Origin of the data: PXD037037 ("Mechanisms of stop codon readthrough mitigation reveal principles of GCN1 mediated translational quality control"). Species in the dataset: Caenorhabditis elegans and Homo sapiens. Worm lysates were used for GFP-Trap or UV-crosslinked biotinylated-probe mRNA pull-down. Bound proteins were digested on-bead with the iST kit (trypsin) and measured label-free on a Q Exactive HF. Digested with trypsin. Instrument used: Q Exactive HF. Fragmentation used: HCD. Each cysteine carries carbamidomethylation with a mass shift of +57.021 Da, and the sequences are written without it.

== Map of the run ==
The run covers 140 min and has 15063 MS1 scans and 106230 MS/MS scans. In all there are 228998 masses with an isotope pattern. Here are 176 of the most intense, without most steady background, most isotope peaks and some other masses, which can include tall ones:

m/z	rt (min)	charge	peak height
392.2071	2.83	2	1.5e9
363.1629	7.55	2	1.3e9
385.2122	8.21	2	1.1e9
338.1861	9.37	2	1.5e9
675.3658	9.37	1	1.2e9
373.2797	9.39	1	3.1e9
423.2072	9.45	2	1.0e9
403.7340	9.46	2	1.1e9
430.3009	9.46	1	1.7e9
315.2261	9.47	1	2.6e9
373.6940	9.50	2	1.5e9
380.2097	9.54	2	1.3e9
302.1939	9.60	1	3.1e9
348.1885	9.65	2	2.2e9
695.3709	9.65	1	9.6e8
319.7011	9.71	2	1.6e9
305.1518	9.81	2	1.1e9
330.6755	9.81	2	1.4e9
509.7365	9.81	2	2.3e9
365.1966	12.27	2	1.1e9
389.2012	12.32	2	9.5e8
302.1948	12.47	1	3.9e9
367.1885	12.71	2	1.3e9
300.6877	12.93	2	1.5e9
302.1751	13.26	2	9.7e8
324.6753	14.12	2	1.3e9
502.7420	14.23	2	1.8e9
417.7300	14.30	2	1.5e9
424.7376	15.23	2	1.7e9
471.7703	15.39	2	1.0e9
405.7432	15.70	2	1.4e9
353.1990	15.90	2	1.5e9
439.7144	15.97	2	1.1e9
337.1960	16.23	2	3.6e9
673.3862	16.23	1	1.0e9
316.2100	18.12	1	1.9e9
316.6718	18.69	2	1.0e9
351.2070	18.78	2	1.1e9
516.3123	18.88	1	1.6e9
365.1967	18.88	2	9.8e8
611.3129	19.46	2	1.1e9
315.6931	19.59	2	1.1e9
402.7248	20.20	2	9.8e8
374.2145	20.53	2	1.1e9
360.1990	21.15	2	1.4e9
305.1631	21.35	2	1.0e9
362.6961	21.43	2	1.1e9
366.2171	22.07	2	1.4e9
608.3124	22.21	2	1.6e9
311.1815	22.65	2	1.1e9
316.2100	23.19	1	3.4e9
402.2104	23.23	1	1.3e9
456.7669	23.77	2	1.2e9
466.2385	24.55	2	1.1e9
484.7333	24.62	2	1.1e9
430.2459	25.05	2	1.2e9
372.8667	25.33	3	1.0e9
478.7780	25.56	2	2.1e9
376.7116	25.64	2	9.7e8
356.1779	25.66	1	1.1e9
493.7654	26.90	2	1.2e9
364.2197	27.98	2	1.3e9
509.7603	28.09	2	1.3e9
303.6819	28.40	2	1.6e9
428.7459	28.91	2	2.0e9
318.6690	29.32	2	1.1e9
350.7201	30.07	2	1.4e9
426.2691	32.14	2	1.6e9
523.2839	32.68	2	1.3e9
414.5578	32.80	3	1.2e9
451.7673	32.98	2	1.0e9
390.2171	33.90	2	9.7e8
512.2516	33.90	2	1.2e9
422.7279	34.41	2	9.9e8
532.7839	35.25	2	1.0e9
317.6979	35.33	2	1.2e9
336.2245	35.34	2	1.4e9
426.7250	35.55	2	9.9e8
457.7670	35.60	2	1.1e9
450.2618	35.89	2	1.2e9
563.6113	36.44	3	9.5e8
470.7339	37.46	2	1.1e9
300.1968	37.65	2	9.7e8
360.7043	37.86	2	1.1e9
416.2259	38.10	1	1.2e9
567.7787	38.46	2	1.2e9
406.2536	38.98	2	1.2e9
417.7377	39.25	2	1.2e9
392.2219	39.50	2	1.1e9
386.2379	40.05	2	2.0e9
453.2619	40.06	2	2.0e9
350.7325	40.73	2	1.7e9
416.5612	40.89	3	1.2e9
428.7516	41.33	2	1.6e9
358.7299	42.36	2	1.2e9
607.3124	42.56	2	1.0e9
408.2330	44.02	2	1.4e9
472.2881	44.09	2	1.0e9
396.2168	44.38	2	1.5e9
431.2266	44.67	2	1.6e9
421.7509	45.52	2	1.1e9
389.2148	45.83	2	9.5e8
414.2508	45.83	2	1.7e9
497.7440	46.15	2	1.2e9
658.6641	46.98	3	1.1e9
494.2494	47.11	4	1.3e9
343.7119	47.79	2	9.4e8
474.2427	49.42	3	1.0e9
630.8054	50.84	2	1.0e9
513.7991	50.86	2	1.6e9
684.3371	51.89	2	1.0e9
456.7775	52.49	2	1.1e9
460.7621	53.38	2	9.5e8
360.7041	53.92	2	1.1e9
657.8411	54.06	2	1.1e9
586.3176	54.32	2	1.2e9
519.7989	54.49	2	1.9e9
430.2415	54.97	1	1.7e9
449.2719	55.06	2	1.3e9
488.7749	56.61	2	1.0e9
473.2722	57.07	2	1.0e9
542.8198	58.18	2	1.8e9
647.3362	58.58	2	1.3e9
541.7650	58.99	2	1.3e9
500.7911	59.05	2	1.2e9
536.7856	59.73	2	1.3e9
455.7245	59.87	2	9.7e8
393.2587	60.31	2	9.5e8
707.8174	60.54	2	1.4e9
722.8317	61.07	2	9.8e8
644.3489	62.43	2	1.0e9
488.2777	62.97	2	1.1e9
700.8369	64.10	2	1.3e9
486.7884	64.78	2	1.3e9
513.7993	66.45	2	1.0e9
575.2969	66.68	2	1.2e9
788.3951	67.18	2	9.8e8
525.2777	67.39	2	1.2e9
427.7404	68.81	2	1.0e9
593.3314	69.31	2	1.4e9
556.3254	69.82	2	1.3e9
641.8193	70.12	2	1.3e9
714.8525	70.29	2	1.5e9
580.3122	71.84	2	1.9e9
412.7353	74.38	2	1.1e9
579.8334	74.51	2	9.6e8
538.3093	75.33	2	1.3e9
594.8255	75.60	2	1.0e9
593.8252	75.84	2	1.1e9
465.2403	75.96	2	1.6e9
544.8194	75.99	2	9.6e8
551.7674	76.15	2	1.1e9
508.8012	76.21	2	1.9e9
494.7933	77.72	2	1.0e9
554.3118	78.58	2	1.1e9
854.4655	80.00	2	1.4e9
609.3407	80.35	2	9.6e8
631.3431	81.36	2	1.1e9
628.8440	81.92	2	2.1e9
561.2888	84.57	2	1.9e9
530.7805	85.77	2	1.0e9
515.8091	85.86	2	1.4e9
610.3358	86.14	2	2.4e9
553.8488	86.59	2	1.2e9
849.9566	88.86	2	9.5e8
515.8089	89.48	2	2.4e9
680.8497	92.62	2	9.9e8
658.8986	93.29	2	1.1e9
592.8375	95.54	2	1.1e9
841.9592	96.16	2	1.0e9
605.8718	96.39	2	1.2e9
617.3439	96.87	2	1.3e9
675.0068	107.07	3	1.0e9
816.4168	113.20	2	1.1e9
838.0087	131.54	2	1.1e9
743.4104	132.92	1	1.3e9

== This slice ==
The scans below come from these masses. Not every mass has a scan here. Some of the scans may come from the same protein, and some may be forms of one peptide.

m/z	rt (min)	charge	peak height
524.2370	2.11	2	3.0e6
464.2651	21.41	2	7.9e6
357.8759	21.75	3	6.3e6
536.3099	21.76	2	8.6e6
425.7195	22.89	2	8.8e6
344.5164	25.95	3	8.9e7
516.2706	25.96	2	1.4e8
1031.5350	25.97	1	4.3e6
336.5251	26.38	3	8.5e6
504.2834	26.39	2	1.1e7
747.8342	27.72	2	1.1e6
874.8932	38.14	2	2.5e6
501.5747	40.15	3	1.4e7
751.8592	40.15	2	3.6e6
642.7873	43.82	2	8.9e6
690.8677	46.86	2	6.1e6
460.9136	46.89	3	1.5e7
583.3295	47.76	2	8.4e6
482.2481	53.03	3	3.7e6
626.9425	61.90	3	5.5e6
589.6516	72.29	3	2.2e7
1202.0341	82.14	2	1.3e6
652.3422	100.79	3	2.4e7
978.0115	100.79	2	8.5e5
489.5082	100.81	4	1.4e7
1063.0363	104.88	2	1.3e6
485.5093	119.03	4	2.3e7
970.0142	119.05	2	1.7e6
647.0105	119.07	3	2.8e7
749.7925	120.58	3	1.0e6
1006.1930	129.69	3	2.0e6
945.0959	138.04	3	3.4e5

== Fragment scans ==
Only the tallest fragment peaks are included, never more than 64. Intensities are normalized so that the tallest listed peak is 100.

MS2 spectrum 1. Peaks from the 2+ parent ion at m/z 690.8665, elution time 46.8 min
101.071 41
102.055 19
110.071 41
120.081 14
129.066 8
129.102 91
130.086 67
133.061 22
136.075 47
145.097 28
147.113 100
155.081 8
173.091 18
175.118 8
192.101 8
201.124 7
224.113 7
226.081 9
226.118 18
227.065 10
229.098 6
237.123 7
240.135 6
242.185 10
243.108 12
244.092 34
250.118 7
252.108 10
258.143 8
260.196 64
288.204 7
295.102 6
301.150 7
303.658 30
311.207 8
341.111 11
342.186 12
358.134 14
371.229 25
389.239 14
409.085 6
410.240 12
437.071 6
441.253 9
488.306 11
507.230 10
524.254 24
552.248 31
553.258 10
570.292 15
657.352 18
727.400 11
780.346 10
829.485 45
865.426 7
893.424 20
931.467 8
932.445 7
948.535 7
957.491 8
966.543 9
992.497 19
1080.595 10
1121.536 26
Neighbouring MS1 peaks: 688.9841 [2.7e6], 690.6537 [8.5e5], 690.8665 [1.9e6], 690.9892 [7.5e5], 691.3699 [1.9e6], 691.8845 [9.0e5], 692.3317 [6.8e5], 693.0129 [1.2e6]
Possible identities:
* TAQNHPMLVELK	99%
Source protein: U6 snRNA-associated Sm-like protein LSm4 (LSM4, Q9Y4Z0, Homo sapiens) (or a close relative)
Annotated peaks: 101.07 -> imm(Q), 102.06 -> imm(E), 110.07 -> imm(H), 129.10 -> y1-H2O, 130.09 -> y1-NH3, 145.10 -> a2, 147.11 -> y1, 155.08 -> b2-H2O, 173.09 -> b2, 224.11 -> internal NH-CO, 229.10 -> internal PM, 242.19 -> y2-H2O, 243.11 -> internal QN, 252.11 -> internal NH, 260.20 -> y2, 301.15 -> b3, 342.19 -> internal PML, 371.23 -> y3-H2O, 389.24 -> y3, 441.25 -> internal PMLV, 488.31 -> y4, 524.25 -> a5, 552.25 -> b5, 570.29 -> internal PMLVE, 780.35 -> b7, 829.49 -> y7, 893.42 -> b8, 948.54 -> y8-H2O, 966.54 -> y8, 992.50 -> b9, 1080.60 -> y9, 1121.54 -> b10

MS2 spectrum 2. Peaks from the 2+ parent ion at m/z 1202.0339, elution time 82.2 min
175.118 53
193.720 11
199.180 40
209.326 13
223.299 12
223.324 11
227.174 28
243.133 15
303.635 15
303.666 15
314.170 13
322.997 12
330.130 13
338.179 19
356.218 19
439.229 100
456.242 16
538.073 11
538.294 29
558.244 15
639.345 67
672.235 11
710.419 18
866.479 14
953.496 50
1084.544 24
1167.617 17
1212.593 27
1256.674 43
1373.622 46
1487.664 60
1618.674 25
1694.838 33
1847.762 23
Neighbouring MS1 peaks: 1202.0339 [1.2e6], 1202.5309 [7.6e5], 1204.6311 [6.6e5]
Possible identities:
* LIEAEDNMNCQ[+0.9840]MSNITVTYR	65%
* LIEAEDNMN[+0.9840]CQMSNITVTYR	35%
Source protein: Small nuclear ribonucleoprotein Sm D3 (SNRPD3, P62318, Homo sapiens)
Annotated peaks (top candidate): 175.12 -> y1, 199.18 -> a2, 227.17 -> b2, 243.13 -> internal IE, 314.17 -> internal IEA, 330.13 -> internal EAE, 338.18 -> y2, 356.22 -> b3, 439.23 -> y3, 538.29 -> y4, 639.35 -> y5, 866.48 -> y7, 953.50 -> y8, 1084.54 -> y9, 1373.62 -> y11, 1487.66 -> y12, 1618.67 -> y13, 1847.76 -> y15

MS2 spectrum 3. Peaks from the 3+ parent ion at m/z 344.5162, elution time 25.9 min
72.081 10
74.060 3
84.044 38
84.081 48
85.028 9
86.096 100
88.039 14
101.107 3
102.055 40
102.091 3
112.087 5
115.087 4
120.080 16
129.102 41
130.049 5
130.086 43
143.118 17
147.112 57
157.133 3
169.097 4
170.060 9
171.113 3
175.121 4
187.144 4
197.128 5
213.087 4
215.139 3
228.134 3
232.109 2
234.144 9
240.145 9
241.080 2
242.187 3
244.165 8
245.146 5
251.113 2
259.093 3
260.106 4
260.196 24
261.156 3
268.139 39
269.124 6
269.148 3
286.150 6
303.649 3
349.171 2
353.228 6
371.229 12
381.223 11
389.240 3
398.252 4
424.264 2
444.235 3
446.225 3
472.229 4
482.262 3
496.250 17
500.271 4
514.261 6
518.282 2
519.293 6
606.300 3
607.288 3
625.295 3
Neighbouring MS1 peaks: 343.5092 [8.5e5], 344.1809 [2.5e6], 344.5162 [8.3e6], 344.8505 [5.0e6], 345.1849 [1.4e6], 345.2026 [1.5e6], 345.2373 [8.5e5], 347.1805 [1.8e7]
Possible identities:
* ERLDEELK	99%
Source protein: Mitochondrial import inner membrane translocase subunit TIM16 (PAM16, Q9Y3D7, Homo sapiens) (or a close relative)
Annotated peaks: 74.06 -> y1++, 84.04 -> imm(E-H2O), 84.08 -> imm(K-NH3), 86.10 -> imm(L/I), 88.04 -> imm(D), 101.11 -> imm(K), 102.06 -> a1, 112.09 -> imm(R-NH3), 129.10 -> y1-H2O, 130.09 -> y1-NH3, 147.11 -> y1, 241.08 -> internal EE-H2O, 242.19 -> y2-H2O, 259.09 -> internal EE, 260.20 -> y2, 268.14 -> b2-H2O, 269.12 -> b2-NH3, 286.15 -> b2, 371.23 -> y3-H2O, 381.22 -> b3-H2O, 389.24 -> y3, 496.25 -> b4-H2O, 500.27 -> y4-H2O, 514.26 -> b4, 518.28 -> y4, 625.30 -> b5-H2O

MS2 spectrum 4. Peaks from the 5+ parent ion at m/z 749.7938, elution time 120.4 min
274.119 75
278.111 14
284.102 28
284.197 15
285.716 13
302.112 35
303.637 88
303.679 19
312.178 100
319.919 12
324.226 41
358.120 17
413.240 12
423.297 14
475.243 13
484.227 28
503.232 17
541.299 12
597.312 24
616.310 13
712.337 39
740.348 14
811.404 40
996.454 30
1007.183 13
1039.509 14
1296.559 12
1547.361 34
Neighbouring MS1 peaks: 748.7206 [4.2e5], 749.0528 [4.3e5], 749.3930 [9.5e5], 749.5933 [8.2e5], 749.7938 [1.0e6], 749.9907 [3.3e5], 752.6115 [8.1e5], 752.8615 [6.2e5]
Possible identities: unassigned

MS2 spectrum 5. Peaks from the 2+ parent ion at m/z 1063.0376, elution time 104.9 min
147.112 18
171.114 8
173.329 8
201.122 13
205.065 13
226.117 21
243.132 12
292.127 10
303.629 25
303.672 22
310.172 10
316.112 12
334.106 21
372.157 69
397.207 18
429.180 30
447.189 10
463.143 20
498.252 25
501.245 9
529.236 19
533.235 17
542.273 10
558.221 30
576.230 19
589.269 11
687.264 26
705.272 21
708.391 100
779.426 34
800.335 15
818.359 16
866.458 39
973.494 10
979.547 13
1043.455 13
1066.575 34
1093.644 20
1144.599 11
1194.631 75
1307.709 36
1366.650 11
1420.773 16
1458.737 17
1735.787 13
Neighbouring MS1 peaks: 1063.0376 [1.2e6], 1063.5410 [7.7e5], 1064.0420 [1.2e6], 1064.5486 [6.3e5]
Possible identities:
* ELM[+15.9949]GEEILGASLSAPLTSYK	99%
Source protein: Leucine--tRNA ligase, cytoplasmic (LARS1, Q9P2J5, Homo sapiens)
Annotated peaks: 147.11 -> y1, 171.11 -> internal LG, 201.12 -> internal SL, 205.07 -> internal M[+15.9949]G, 243.13 -> b2, 310.17 -> y2, 316.11 -> internal GEE, 334.11 -> internal M[+15.9949]GE, 372.16 -> b3-H2O, 397.21 -> y3, 429.18 -> b4-H2O, 447.19 -> b4, 498.25 -> y4, 558.22 -> b5-H2O, 576.23 -> b5, 687.26 -> b6-H2O, 705.27 -> b6, 708.39 -> y6, 779.43 -> y7, 818.36 -> b7, 866.46 -> y8, 979.55 -> y9, 1066.58 -> y10, 1194.63 -> y12, 1307.71 -> y13

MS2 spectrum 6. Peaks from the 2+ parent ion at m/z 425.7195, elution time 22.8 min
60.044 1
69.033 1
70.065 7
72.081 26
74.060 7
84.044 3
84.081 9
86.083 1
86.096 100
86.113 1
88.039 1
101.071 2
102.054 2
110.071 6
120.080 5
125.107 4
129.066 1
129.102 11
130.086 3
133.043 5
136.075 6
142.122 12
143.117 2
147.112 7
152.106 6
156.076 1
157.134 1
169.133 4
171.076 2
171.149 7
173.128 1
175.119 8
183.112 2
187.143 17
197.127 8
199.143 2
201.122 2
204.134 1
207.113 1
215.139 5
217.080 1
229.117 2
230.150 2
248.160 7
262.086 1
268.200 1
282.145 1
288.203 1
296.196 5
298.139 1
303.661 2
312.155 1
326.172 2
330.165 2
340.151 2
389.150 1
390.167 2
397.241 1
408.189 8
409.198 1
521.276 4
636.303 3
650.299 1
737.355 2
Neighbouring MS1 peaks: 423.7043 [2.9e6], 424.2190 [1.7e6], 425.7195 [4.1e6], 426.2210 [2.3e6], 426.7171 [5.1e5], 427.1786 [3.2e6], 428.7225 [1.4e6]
Possible identities:
* LTDLCTK	99%
Source protein: LETM1 domain-containing protein 1 (LETMD1, Q6P1Q0, Homo sapiens)
Annotated peaks: 74.06 -> imm(T), 84.08 -> imm(K-NH3), 86.10 -> imm(L/I), 88.04 -> imm(D), 129.10 -> y1-H2O, 130.09 -> y1-NH3, 133.04 -> imm(C(cam)), 147.11 -> y1, 187.14 -> a2, 197.13 -> b2-H2O, 201.12 -> internal DL-CO, 215.14 -> b2, 217.08 -> internal TD, 229.12 -> internal DL, 230.15 -> y2-H2O, 248.16 -> y2, 262.09 -> internal CT, 312.16 -> b3-H2O, 330.17 -> b3, 389.15 -> internal DLC, 408.19 -> y3, 521.28 -> y4, 636.30 -> y5, 737.36 -> y6

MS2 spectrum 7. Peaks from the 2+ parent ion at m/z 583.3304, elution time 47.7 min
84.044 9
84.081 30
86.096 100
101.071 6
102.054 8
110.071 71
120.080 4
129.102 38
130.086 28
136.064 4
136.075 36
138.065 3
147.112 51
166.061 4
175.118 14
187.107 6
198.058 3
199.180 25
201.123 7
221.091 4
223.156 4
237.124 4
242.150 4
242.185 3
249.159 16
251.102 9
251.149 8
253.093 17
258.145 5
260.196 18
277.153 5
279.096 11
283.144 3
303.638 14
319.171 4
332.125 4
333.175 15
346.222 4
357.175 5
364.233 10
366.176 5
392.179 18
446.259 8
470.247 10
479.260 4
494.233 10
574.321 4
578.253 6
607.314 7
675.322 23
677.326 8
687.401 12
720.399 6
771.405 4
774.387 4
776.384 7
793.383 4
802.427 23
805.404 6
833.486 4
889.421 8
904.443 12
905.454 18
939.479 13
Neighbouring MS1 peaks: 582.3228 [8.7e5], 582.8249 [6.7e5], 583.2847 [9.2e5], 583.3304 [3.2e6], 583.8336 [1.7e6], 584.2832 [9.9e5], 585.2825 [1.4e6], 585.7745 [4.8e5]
Possible identities:
* LLHDLQIGEK	99%
Source protein: RNA-binding protein 25 (RBM25, P49756, Homo sapiens)
Annotated peaks: 84.04 -> imm(E-H2O), 84.08 -> imm(K-NH3), 86.10 -> imm(L/I), 101.07 -> imm(Q), 102.05 -> imm(E), 110.07 -> imm(H), 129.10 -> y1-H2O, 130.09 -> y1-NH3, 147.11 -> y1, 199.18 -> a2, 223.16 -> internal LH-CO, 242.15 -> internal LQ, 251.15 -> internal LH, 253.09 -> internal HD, 258.15 -> y2-H2O, 333.18 -> y3, 346.22 -> b3-H2O, 357.18 -> internal DLQ, 364.23 -> b3, 366.18 -> internal LHD, 446.26 -> y4, 470.25 -> y8++, 479.26 -> b4, 494.23 -> internal HDLQ, 574.32 -> y5, 687.40 -> y6, 720.40 -> b6, 802.43 -> y7, 833.49 -> b7, 939.48 -> y8
Looks chimeric with: DYIVVGSDSGR [z=2] - 175.12 -> y1, 279.10 -> b2, 319.17 -> y3, 392.18 -> b3, 578.25 -> y6, 776.38 -> y8

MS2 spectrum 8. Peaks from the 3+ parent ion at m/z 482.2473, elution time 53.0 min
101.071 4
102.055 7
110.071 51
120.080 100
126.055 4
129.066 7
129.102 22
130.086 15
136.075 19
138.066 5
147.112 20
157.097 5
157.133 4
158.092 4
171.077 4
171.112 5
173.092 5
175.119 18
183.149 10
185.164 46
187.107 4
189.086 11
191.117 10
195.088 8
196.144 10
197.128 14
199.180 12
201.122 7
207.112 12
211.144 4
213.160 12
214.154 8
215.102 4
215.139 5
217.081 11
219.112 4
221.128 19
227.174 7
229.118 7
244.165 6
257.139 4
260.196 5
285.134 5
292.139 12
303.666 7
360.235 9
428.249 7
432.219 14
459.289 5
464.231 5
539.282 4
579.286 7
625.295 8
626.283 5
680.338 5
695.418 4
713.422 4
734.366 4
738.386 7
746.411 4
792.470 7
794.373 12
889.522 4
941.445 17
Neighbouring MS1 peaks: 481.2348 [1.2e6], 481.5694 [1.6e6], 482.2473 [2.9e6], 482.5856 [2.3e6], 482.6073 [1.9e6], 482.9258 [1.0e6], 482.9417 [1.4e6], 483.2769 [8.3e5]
Possible identities:
* VLPGHFNTFGAER	99%
Source protein: Acyl-coenzyme A thioesterase MBLAC2 (MBLAC2, Q68D91, Homo sapiens)
Annotated peaks: 101.07 -> internal GA-CO, 102.06 -> imm(E), 110.07 -> imm(H), 120.08 -> imm(F), 129.07 -> internal GA, 158.09 -> y1-NH3, 175.12 -> y1, 183.15 -> internal LP-CO, 185.16 -> a2, 195.09 -> internal GH, 211.14 -> internal LP, 213.16 -> b2, 257.14 -> internal HF-CO, 285.13 -> internal HF, 292.14 -> internal PGH, 432.22 -> y4, 579.29 -> y5, 680.34 -> y6, 794.37 -> y7, 941.45 -> y8
Looks chimeric with: QIVDTPPHVAAGLK [z=3] - 147.11 -> y1, 260.20 -> y2, 459.29 -> y5, 695.42 -> y7, 792.47 -> y8, 889.52 -> y9

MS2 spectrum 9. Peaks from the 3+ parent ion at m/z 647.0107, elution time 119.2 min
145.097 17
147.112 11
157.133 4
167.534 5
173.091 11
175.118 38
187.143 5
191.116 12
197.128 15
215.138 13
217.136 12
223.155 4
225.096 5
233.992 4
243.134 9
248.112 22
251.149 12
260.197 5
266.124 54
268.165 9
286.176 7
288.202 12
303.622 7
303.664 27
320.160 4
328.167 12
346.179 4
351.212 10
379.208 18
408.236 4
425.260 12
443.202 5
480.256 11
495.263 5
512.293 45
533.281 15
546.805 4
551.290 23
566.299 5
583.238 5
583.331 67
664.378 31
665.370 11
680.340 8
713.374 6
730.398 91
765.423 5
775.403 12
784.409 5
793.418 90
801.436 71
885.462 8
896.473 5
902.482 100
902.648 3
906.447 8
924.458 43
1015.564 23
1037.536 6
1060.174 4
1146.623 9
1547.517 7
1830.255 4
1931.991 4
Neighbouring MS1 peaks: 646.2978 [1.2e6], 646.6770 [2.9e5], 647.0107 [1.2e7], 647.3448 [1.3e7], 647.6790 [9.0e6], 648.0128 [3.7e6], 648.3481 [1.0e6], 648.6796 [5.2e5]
Possible identities:
* GAHLTALEMLTAFASHIR	99%
Source protein: Large ribosomal subunit protein mL53 (MRPL53, Q96EL3, Homo sapiens)
Annotated peaks: 145.10 -> internal TA-CO, 173.09 -> internal TA, 175.12 -> y1, 187.14 -> internal LT-CO, 197.13 -> internal LT-H2O, 215.14 -> internal LT, 223.16 -> internal HL-CO, 225.10 -> internal SH, 243.13 -> internal LE, 248.11 -> b3-H2O, 251.15 -> internal HL, 266.12 -> b3, 268.17 -> internal LTA-H2O, 286.18 -> internal LTA, 288.20 -> y2, 320.16 -> internal TAF, 328.17 -> internal MLT-H2O, 346.18 -> internal MLT, 351.21 -> a4, 379.21 -> b4, 408.24 -> y3-NH3, 425.26 -> y3, 443.20 -> internal FASH, 480.26 -> b5, 495.26 -> y4-NH3, 512.29 -> y4, 533.28 -> b6-H2O, 551.29 -> b6, 566.30 -> y5-NH3, 583.33 -> y5, 664.38 -> b7, 713.37 -> y6-NH3, 730.40 -> y6, 765.42 -> a8, 775.40 -> b8-H2O, 784.41 -> y7-NH3, 793.42 -> b8, 801.44 -> y7, 885.46 -> y8-NH3, 902.48 -> y8, 906.45 -> b9-H2O, 924.46 -> b9, 1015.56 -> y9, 1037.54 -> b10

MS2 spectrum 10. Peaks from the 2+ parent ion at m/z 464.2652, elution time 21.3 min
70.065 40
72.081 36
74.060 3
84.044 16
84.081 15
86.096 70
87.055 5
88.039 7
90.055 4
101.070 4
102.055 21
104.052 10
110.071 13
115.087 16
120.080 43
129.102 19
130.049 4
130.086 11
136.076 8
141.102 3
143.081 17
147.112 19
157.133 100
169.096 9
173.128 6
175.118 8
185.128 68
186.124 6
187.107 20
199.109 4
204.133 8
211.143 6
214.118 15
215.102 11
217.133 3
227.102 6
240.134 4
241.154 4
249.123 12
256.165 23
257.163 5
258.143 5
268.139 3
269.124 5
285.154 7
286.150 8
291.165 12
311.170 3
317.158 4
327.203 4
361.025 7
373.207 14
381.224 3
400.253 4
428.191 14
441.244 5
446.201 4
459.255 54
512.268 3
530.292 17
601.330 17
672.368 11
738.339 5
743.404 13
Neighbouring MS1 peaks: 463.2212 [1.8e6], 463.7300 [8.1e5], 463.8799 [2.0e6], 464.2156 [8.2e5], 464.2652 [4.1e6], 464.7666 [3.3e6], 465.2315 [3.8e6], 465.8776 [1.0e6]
Possible identities:
* ALAAAAPASGK	99%
Source protein: Tricarboxylate transport protein, mitochondrial (SLC25A1, P53007, Homo sapiens)
Annotated peaks: 70.07 -> imm(P), 84.08 -> imm(K-NH3), 86.10 -> imm(L/I), 115.09 -> internal AA-CO, 129.10 -> y1-H2O, 130.09 -> y1-NH3, 141.10 -> internal AP-CO, 143.08 -> internal AA, 147.11 -> y1, 157.13 -> a2, 169.10 -> internal AP, 185.13 -> b2, 186.12 -> y2-H2O, 187.11 -> y2-NH3, 204.13 -> y2, 214.12 -> internal AAA, 240.13 -> internal AAP, 256.17 -> b3, 285.15 -> internal AAAA, 291.17 -> y3, 311.17 -> internal AAAP, 327.20 -> b4, 441.24 -> y5-H2O, 459.26 -> y5, 530.29 -> y6, 601.33 -> y7, 672.37 -> y8, 743.40 -> y9

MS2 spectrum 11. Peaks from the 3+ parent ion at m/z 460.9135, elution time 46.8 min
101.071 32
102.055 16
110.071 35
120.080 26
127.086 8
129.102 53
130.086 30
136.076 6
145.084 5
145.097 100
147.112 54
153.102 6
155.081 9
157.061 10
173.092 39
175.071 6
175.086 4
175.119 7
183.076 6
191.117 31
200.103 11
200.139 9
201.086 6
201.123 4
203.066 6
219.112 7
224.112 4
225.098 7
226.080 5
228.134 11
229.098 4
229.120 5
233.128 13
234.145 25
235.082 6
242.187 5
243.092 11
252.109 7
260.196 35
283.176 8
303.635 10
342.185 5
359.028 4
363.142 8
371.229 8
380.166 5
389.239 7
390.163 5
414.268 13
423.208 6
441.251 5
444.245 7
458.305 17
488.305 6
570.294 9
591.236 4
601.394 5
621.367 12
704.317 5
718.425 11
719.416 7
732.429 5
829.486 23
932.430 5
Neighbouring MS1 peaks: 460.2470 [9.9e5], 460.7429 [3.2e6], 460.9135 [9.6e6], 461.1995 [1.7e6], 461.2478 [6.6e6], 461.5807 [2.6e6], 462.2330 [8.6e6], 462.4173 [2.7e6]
The same neutral mass as scan 1, in a different charge state and at about the same time. Recurring here: scan 1's b2, y1, y2, y3, y4 and y7.
Possible identities:
* TAQNHPMLVELK	99%
Source protein: U6 snRNA-associated Sm-like protein LSm4 (LSM4, Q9Y4Z0, Homo sapiens) (or a close relative)
Annotated peaks: 101.07 -> imm(Q), 102.06 -> imm(E), 110.07 -> imm(H), 129.10 -> y1-H2O, 130.09 -> y1-NH3, 145.10 -> a2, 147.11 -> y1, 155.08 -> b2-H2O, 173.09 -> b2, 200.10 -> internal AQ, 201.12 -> internal VE-CO, 224.11 -> internal NH-CO, 229.12 -> internal VE, 242.19 -> y2-H2O, 252.11 -> internal NH, 260.20 -> y2, 342.19 -> internal PML, 371.23 -> y3-H2O, 380.17 -> internal QNH, 389.24 -> y3, 441.25 -> internal PMLV, 488.31 -> y4, 570.29 -> internal PMLVE, 601.39 -> y5, 732.43 -> y6, 829.49 -> y7

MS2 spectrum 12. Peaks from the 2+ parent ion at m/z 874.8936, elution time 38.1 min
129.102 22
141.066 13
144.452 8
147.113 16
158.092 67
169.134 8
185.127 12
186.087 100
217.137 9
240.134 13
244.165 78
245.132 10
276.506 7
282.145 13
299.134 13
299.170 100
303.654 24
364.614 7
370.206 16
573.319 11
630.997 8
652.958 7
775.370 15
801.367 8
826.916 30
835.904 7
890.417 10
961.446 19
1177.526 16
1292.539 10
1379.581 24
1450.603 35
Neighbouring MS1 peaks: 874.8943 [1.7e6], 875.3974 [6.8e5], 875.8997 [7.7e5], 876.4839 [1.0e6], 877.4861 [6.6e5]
Possible identities:
* NAIASDSEADSDTEVPK	99%
Source protein: RNA polymerase-associated protein LEO1 (LEO1, Q8WVC0, Homo sapiens)
Annotated peaks: 129.10 -> y1-H2O, 147.11 -> y1, 158.09 -> a2, 185.13 -> internal AI, 186.09 -> b2, 244.17 -> y2, 282.15 -> b3-NH3, 299.17 -> b3, 370.21 -> b4, 573.32 -> y5, 775.37 -> y7, 890.42 -> y8, 961.45 -> y9, 1177.53 -> y11, 1292.54 -> y12, 1379.58 -> y13, 1450.60 -> y14

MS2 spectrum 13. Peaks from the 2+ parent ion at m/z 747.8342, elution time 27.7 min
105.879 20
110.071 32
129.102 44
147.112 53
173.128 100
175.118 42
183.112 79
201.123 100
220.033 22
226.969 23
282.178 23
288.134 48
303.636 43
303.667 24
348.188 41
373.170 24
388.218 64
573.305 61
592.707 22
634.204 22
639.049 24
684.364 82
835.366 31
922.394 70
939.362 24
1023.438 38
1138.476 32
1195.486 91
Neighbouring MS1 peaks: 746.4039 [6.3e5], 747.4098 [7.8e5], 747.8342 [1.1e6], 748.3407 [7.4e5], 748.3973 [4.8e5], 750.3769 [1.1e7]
Possible identities:
* VTVGDTSCTGQ[+0.9840]GPSK	85%
Source protein: RISC-loading complex subunit TARBP2 (TARBP2, Q15633, Homo sapiens)
Annotated peaks: 129.10 -> y1-H2O, 147.11 -> y1, 173.13 -> a2, 183.11 -> b2-H2O, 201.12 -> b2, 282.18 -> b3-H2O, 373.17 -> internal TVGD, 388.22 -> y4, 835.37 -> y8, 922.39 -> y9, 1023.44 -> y10, 1138.48 -> y11, 1195.49 -> y12

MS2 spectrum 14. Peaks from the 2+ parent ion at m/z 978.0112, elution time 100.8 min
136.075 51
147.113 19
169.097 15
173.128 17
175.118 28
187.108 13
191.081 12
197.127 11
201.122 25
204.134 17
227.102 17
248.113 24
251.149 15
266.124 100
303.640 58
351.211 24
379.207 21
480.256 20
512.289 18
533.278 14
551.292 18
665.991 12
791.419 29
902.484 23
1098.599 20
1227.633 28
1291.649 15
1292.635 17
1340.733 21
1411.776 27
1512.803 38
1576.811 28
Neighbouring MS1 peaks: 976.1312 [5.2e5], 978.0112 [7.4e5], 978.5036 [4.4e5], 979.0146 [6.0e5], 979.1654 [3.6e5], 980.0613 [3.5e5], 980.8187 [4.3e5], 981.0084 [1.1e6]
Relative to scan 9, the neutral mass is about 16.00 Da heavier. The peaks in common include scan 9's b3, b4, b5, b6, y1, y4 and y8.
Possible identities:
* GAHLTALEM[+15.9949]LTAFASHIR	90%
Source protein: Large ribosomal subunit protein mL53 (MRPL53, Q96EL3, Homo sapiens)
Annotated peaks: 175.12 -> y1, 248.11 -> b3-H2O, 266.12 -> b3, 351.21 -> a4, 379.21 -> b4, 480.26 -> b5, 512.29 -> y4, 533.28 -> b6-H2O, 551.29 -> b6, 902.48 -> y8, 1098.60 -> y10-CH4SO, 1291.65 -> y11, 1340.73 -> y12-CH4SO, 1512.80 -> y14-CH4SO, 1576.81 -> y14

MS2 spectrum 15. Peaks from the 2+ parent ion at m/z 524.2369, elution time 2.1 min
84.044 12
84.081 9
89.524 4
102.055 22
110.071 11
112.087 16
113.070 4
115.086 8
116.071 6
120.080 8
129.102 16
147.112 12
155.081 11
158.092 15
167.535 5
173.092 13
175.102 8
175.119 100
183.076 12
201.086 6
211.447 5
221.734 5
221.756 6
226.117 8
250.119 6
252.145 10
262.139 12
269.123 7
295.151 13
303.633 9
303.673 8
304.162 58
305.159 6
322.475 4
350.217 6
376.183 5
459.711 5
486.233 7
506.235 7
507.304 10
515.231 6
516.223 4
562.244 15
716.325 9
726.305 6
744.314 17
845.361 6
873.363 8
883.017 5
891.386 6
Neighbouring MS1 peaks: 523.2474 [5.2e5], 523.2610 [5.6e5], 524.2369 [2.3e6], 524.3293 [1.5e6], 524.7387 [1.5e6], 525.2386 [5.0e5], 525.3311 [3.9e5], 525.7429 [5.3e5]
Possible identities:
* EAEREEER	75%
Source protein: RNA-binding protein 25 (RBM25, P49756, Homo sapiens), if the peptide is right
Annotated peaks: 84.04 -> imm(E-H2O), 102.06 -> a1, 112.09 -> imm(R-NH3), 158.09 -> y1-NH3, 173.09 -> a2, 175.12 -> y1, 183.08 -> b2-H2O, 201.09 -> b2, 304.16 -> y2, 459.71 -> y7++, 486.23 -> b4, 515.23 -> p-H2O++, 562.24 -> y4, 716.33 -> a6, 726.31 -> b6-H2O, 744.31 -> b6, 845.36 -> a7, 873.36 -> b7

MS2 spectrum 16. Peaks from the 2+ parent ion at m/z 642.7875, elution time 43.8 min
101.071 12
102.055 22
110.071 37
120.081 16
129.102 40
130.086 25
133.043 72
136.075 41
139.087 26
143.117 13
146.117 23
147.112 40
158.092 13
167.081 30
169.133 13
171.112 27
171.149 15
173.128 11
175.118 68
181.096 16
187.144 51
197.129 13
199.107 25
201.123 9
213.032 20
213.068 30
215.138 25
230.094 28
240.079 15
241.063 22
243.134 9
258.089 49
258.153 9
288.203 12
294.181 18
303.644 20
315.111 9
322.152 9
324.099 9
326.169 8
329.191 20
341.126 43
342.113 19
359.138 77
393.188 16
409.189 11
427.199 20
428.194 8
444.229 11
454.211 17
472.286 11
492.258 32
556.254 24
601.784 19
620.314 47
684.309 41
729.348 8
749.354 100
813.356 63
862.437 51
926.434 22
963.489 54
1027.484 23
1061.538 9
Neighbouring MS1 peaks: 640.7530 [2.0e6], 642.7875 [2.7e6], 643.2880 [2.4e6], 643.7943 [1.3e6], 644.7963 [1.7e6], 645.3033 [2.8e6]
Possible identities:
* CPTLEQYAM[+15.9949]R	99%
Source protein: T-complex protein 1 subunit epsilon (CCT5, P48643, Homo sapiens)
Annotated peaks: 101.07 -> imm(Q), 102.06 -> imm(E), 133.04 -> a1, 136.08 -> imm(Y), 158.09 -> y1-NH3, 175.12 -> y1, 230.09 -> a2, 240.08 -> b2-H2O, 258.09 -> b2, 258.15 -> y2-CH4SO, 322.15 -> y2, 329.19 -> y3-CH4SO, 341.13 -> b3-H2O, 359.14 -> b3, 393.19 -> y3, 454.21 -> b4-H2O, 556.25 -> y4, 620.31 -> y5-CH4SO, 684.31 -> y5, 749.35 -> y6-CH4SO, 813.36 -> y6, 862.44 -> y7-CH4SO, 926.43 -> y7, 963.49 -> y8-CH4SO, 1027.48 -> y8

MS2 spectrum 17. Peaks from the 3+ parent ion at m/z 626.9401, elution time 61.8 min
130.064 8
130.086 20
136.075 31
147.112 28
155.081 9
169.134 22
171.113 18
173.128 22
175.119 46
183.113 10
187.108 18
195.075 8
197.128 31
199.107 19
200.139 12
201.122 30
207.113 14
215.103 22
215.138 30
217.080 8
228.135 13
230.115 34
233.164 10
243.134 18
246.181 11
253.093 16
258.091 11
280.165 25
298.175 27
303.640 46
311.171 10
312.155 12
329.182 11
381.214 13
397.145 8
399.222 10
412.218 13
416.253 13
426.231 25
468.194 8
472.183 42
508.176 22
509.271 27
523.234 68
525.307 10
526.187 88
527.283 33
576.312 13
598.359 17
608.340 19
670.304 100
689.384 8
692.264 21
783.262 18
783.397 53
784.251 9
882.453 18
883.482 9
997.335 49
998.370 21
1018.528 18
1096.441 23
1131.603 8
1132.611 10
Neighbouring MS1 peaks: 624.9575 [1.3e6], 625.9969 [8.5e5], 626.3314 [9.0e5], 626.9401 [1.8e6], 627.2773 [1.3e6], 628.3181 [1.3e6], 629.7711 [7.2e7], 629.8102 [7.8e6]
Possible identities:
* HDGSEPCVDVLFGD[-18.0106]GHR	85%
Source protein: Large ribosomal subunit protein mL53 (MRPL53, Q96EL3, Homo sapiens)
Annotated peaks: 175.12 -> y1, 253.09 -> b2, 397.15 -> b4, 472.18 -> internal PCVD, 508.18 -> b5-H2O, 523.23 -> y5, 526.19 -> b5, 670.30 -> y6, 783.26 -> b7, 783.40 -> y7, 882.45 -> y8, 1096.44 -> b10

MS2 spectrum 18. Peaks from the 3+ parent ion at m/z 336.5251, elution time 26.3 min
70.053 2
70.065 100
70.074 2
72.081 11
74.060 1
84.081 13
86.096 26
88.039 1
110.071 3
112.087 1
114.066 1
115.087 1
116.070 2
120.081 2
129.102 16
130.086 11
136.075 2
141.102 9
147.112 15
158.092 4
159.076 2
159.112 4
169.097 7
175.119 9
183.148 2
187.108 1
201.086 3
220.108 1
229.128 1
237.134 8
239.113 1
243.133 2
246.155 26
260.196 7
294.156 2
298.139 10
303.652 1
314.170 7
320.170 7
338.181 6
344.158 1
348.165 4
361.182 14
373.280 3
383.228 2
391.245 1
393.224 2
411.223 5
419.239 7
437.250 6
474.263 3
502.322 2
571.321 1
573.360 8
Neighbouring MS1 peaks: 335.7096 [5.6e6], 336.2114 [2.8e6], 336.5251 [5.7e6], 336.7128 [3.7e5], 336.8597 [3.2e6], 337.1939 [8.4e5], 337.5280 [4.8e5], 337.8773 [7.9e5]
Possible identities:
* VHTVPLDAR	99%
Source protein: RISC-loading complex subunit TARBP2 (TARBP2, Q15633, Homo sapiens)
Annotated peaks: 70.07 -> imm(P), 72.08 -> imm(V), 74.06 -> imm(T), 86.10 -> imm(L/I), 88.04 -> imm(D), 110.07 -> imm(H), 112.09 -> imm(R-NH3), 158.09 -> y1-NH3, 175.12 -> y1, 229.13 -> y2-NH3, 237.13 -> b2, 239.11 -> internal HT, 246.16 -> y2, 320.17 -> b3-H2O, 338.18 -> b3, 344.16 -> y3-NH3, 361.18 -> y3, 419.24 -> b4-H2O, 437.25 -> b4, 474.26 -> y4, 571.32 -> y5

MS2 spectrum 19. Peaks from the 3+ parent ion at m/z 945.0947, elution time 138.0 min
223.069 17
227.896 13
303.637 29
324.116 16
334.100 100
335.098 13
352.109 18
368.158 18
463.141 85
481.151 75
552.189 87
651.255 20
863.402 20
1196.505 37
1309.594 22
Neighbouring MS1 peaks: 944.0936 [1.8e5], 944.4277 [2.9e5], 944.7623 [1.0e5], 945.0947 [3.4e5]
Possible identities: unassigned

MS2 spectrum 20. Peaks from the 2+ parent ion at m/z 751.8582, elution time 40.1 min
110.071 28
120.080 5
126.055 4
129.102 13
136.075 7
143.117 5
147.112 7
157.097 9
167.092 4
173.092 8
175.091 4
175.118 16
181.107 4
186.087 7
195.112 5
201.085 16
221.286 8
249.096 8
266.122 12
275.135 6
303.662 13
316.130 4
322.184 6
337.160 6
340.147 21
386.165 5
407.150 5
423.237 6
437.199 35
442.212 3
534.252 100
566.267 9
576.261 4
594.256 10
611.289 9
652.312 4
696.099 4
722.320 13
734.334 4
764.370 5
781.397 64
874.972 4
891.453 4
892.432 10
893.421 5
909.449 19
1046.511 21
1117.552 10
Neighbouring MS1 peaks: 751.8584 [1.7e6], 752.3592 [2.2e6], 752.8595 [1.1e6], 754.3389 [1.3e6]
Possible identities:
* AEGQAHQPNFTFR	99%
Source protein: RISC-loading complex subunit TARBP2 (TARBP2, Q15633, Homo sapiens)
Annotated peaks: 110.07 -> imm(H), 120.08 -> imm(F), 173.09 -> a2, 175.12 -> y1, 186.09 -> internal GQ, 201.09 -> b2, 266.12 -> internal HQ, 322.18 -> y2, 337.16 -> internal QAH, 386.17 -> b4, 423.24 -> y3, 566.27 -> a6, 576.26 -> b6-H2O, 594.26 -> b6, 722.32 -> b7, 764.37 -> y6-NH3, 781.40 -> y6, 891.45 -> y7-H2O, 892.43 -> y7-NH3, 909.45 -> y7, 1046.51 -> y8, 1117.55 -> y9

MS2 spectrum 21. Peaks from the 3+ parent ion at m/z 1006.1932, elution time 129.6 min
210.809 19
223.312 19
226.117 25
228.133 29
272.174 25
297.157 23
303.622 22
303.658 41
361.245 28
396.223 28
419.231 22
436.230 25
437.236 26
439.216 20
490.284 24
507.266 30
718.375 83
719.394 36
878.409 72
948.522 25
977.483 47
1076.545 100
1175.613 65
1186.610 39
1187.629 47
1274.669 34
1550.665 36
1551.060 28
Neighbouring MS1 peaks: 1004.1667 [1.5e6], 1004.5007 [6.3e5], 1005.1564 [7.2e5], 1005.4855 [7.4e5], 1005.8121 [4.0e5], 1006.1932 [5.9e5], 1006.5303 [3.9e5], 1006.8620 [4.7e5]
Possible identities:
* LDSTRGLLCGLGAGVAEAVVVVCPMETIK isolated at M+1	90%
Source protein: Tricarboxylate transport protein, mitochondrial (SLC25A1, P53007, Homo sapiens)
Annotated peaks: 228.13 -> internal GLG, 361.25 -> y3, 490.28 -> y4, 718.38 -> y6, 878.41 -> y7, 977.48 -> y8, 1076.55 -> y9, 1175.61 -> y10, 1186.61 -> b11, 1274.67 -> y11

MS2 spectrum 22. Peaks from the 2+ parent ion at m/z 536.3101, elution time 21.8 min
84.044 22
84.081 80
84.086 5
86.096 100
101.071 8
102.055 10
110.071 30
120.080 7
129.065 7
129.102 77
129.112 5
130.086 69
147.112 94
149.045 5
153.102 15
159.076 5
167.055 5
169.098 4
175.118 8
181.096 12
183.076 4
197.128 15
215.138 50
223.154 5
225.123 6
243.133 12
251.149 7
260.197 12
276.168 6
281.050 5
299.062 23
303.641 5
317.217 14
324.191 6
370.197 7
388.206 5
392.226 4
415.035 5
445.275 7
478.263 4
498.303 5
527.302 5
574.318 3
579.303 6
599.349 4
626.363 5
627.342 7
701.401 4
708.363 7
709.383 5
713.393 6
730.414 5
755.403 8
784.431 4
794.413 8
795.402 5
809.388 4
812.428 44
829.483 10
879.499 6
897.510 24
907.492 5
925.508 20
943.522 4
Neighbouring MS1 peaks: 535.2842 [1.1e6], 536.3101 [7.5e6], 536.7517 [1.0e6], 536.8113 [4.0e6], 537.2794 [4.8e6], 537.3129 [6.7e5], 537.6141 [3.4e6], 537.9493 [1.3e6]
Possible identities:
* EIVREQGLK	99%
Source protein: Tricarboxylate transport protein, mitochondrial (SLC25A1, P53007, Homo sapiens)
Annotated peaks: 84.04 -> imm(E-H2O), 84.08 -> imm(K-NH3), 86.10 -> imm(L/I), 101.07 -> imm(Q), 102.06 -> a1, 129.10 -> y1-H2O, 129.11 -> imm(R), 130.09 -> y1-NH3, 147.11 -> y1, 215.14 -> a2, 225.12 -> b2-H2O, 243.13 -> b2, 260.20 -> y2, 317.22 -> y3, 324.19 -> b3-H2O, 445.28 -> y4, 498.30 -> b4, 527.30 -> p-H2O++, 574.32 -> y5, 599.35 -> a5, 627.34 -> b5, 713.39 -> y6-NH3, 730.41 -> y6, 755.40 -> b6, 784.43 -> a7, 794.41 -> b7-H2O, 795.40 -> b7-NH3, 812.43 -> b7, 829.48 -> y7, 897.51 -> a8, 907.49 -> b8-H2O, 925.51 -> b8

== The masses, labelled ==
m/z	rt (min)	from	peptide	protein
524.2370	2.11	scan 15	EAEREEER (uncertain)	RBM25, if the peptide is right
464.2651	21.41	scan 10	ALAAAAPASGK	SLC25A1
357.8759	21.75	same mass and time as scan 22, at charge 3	EIVREQGLK	SLC25A1
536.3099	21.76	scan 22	EIVREQGLK	SLC25A1
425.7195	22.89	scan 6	LTDLCTK	LETMD1
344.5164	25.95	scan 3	ERLDEELK	PAM16 (or a close relative)
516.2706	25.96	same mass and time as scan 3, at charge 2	ERLDEELK	PAM16 (or a close relative)
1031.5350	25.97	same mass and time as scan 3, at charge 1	ERLDEELK	PAM16 (or a close relative)
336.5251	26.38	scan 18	VHTVPLDAR	TARBP2
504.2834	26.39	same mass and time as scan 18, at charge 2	VHTVPLDAR	TARBP2
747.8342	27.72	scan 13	VTVGDTSCTGQ[+0.9840]GPSK	TARBP2
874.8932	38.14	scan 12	NAIASDSEADSDTEVPK	LEO1
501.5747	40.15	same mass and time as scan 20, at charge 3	AEGQAHQPNFTFR	TARBP2
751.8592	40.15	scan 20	AEGQAHQPNFTFR	TARBP2
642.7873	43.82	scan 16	CPTLEQYAM[+15.9949]R	CCT5
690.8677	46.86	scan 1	TAQNHPMLVELK	LSM4 (or a close relative)
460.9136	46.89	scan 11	TAQNHPMLVELK	LSM4 (or a close relative)
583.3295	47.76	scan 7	LLHDLQIGEK	RBM25
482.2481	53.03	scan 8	VLPGHFNTFGAER	MBLAC2
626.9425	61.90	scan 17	HDGSEPCVDVLFGD[-18.0106]GHR	MRPL53
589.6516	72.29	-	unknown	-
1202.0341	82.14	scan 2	LIEAEDNMNCQ[+0.9840]MSNITVTYR (site uncertain)	SNRPD3
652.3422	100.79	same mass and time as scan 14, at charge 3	GAHLTALEM[+15.9949]LTAFASHIR	MRPL53
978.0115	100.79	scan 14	GAHLTALEM[+15.9949]LTAFASHIR	MRPL53
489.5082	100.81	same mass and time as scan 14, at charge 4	GAHLTALEM[+15.9949]LTAFASHIR	MRPL53
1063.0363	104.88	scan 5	ELM[+15.9949]GEEILGASLSAPLTSYK	LARS1
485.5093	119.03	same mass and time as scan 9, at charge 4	GAHLTALEMLTAFASHIR	MRPL53
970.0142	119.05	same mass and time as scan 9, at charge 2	GAHLTALEMLTAFASHIR	MRPL53
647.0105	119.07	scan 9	GAHLTALEMLTAFASHIR	MRPL53
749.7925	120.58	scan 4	unknown	-
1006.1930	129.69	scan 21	LDSTRGLLCGLGAGVAEAVVVVCPMETIK isolated at M+1	SLC25A1
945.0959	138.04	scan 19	unknown	-

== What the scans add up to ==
- Scans 9, 14 and 17: 2 peptides of Large ribosomal subunit protein mL53 (MRPL53, Q96EL3, Homo sapiens). These scans cover residues 57-73 and 78-95 of its 112 residues.
- Scans 10, 21 and 22: 3 peptides of Tricarboxylate transport protein, mitochondrial (SLC25A1, P53007, Homo sapiens). These scans cover residues 9-19, 119-147 and 170-178 of its 311 residues.
- Scans 13, 18 and 20: 3 peptides of RISC-loading complex subunit TARBP2 (TARBP2, Q15633, Homo sapiens). These scans cover residues 53-80 and 225-233 of its 366 residues.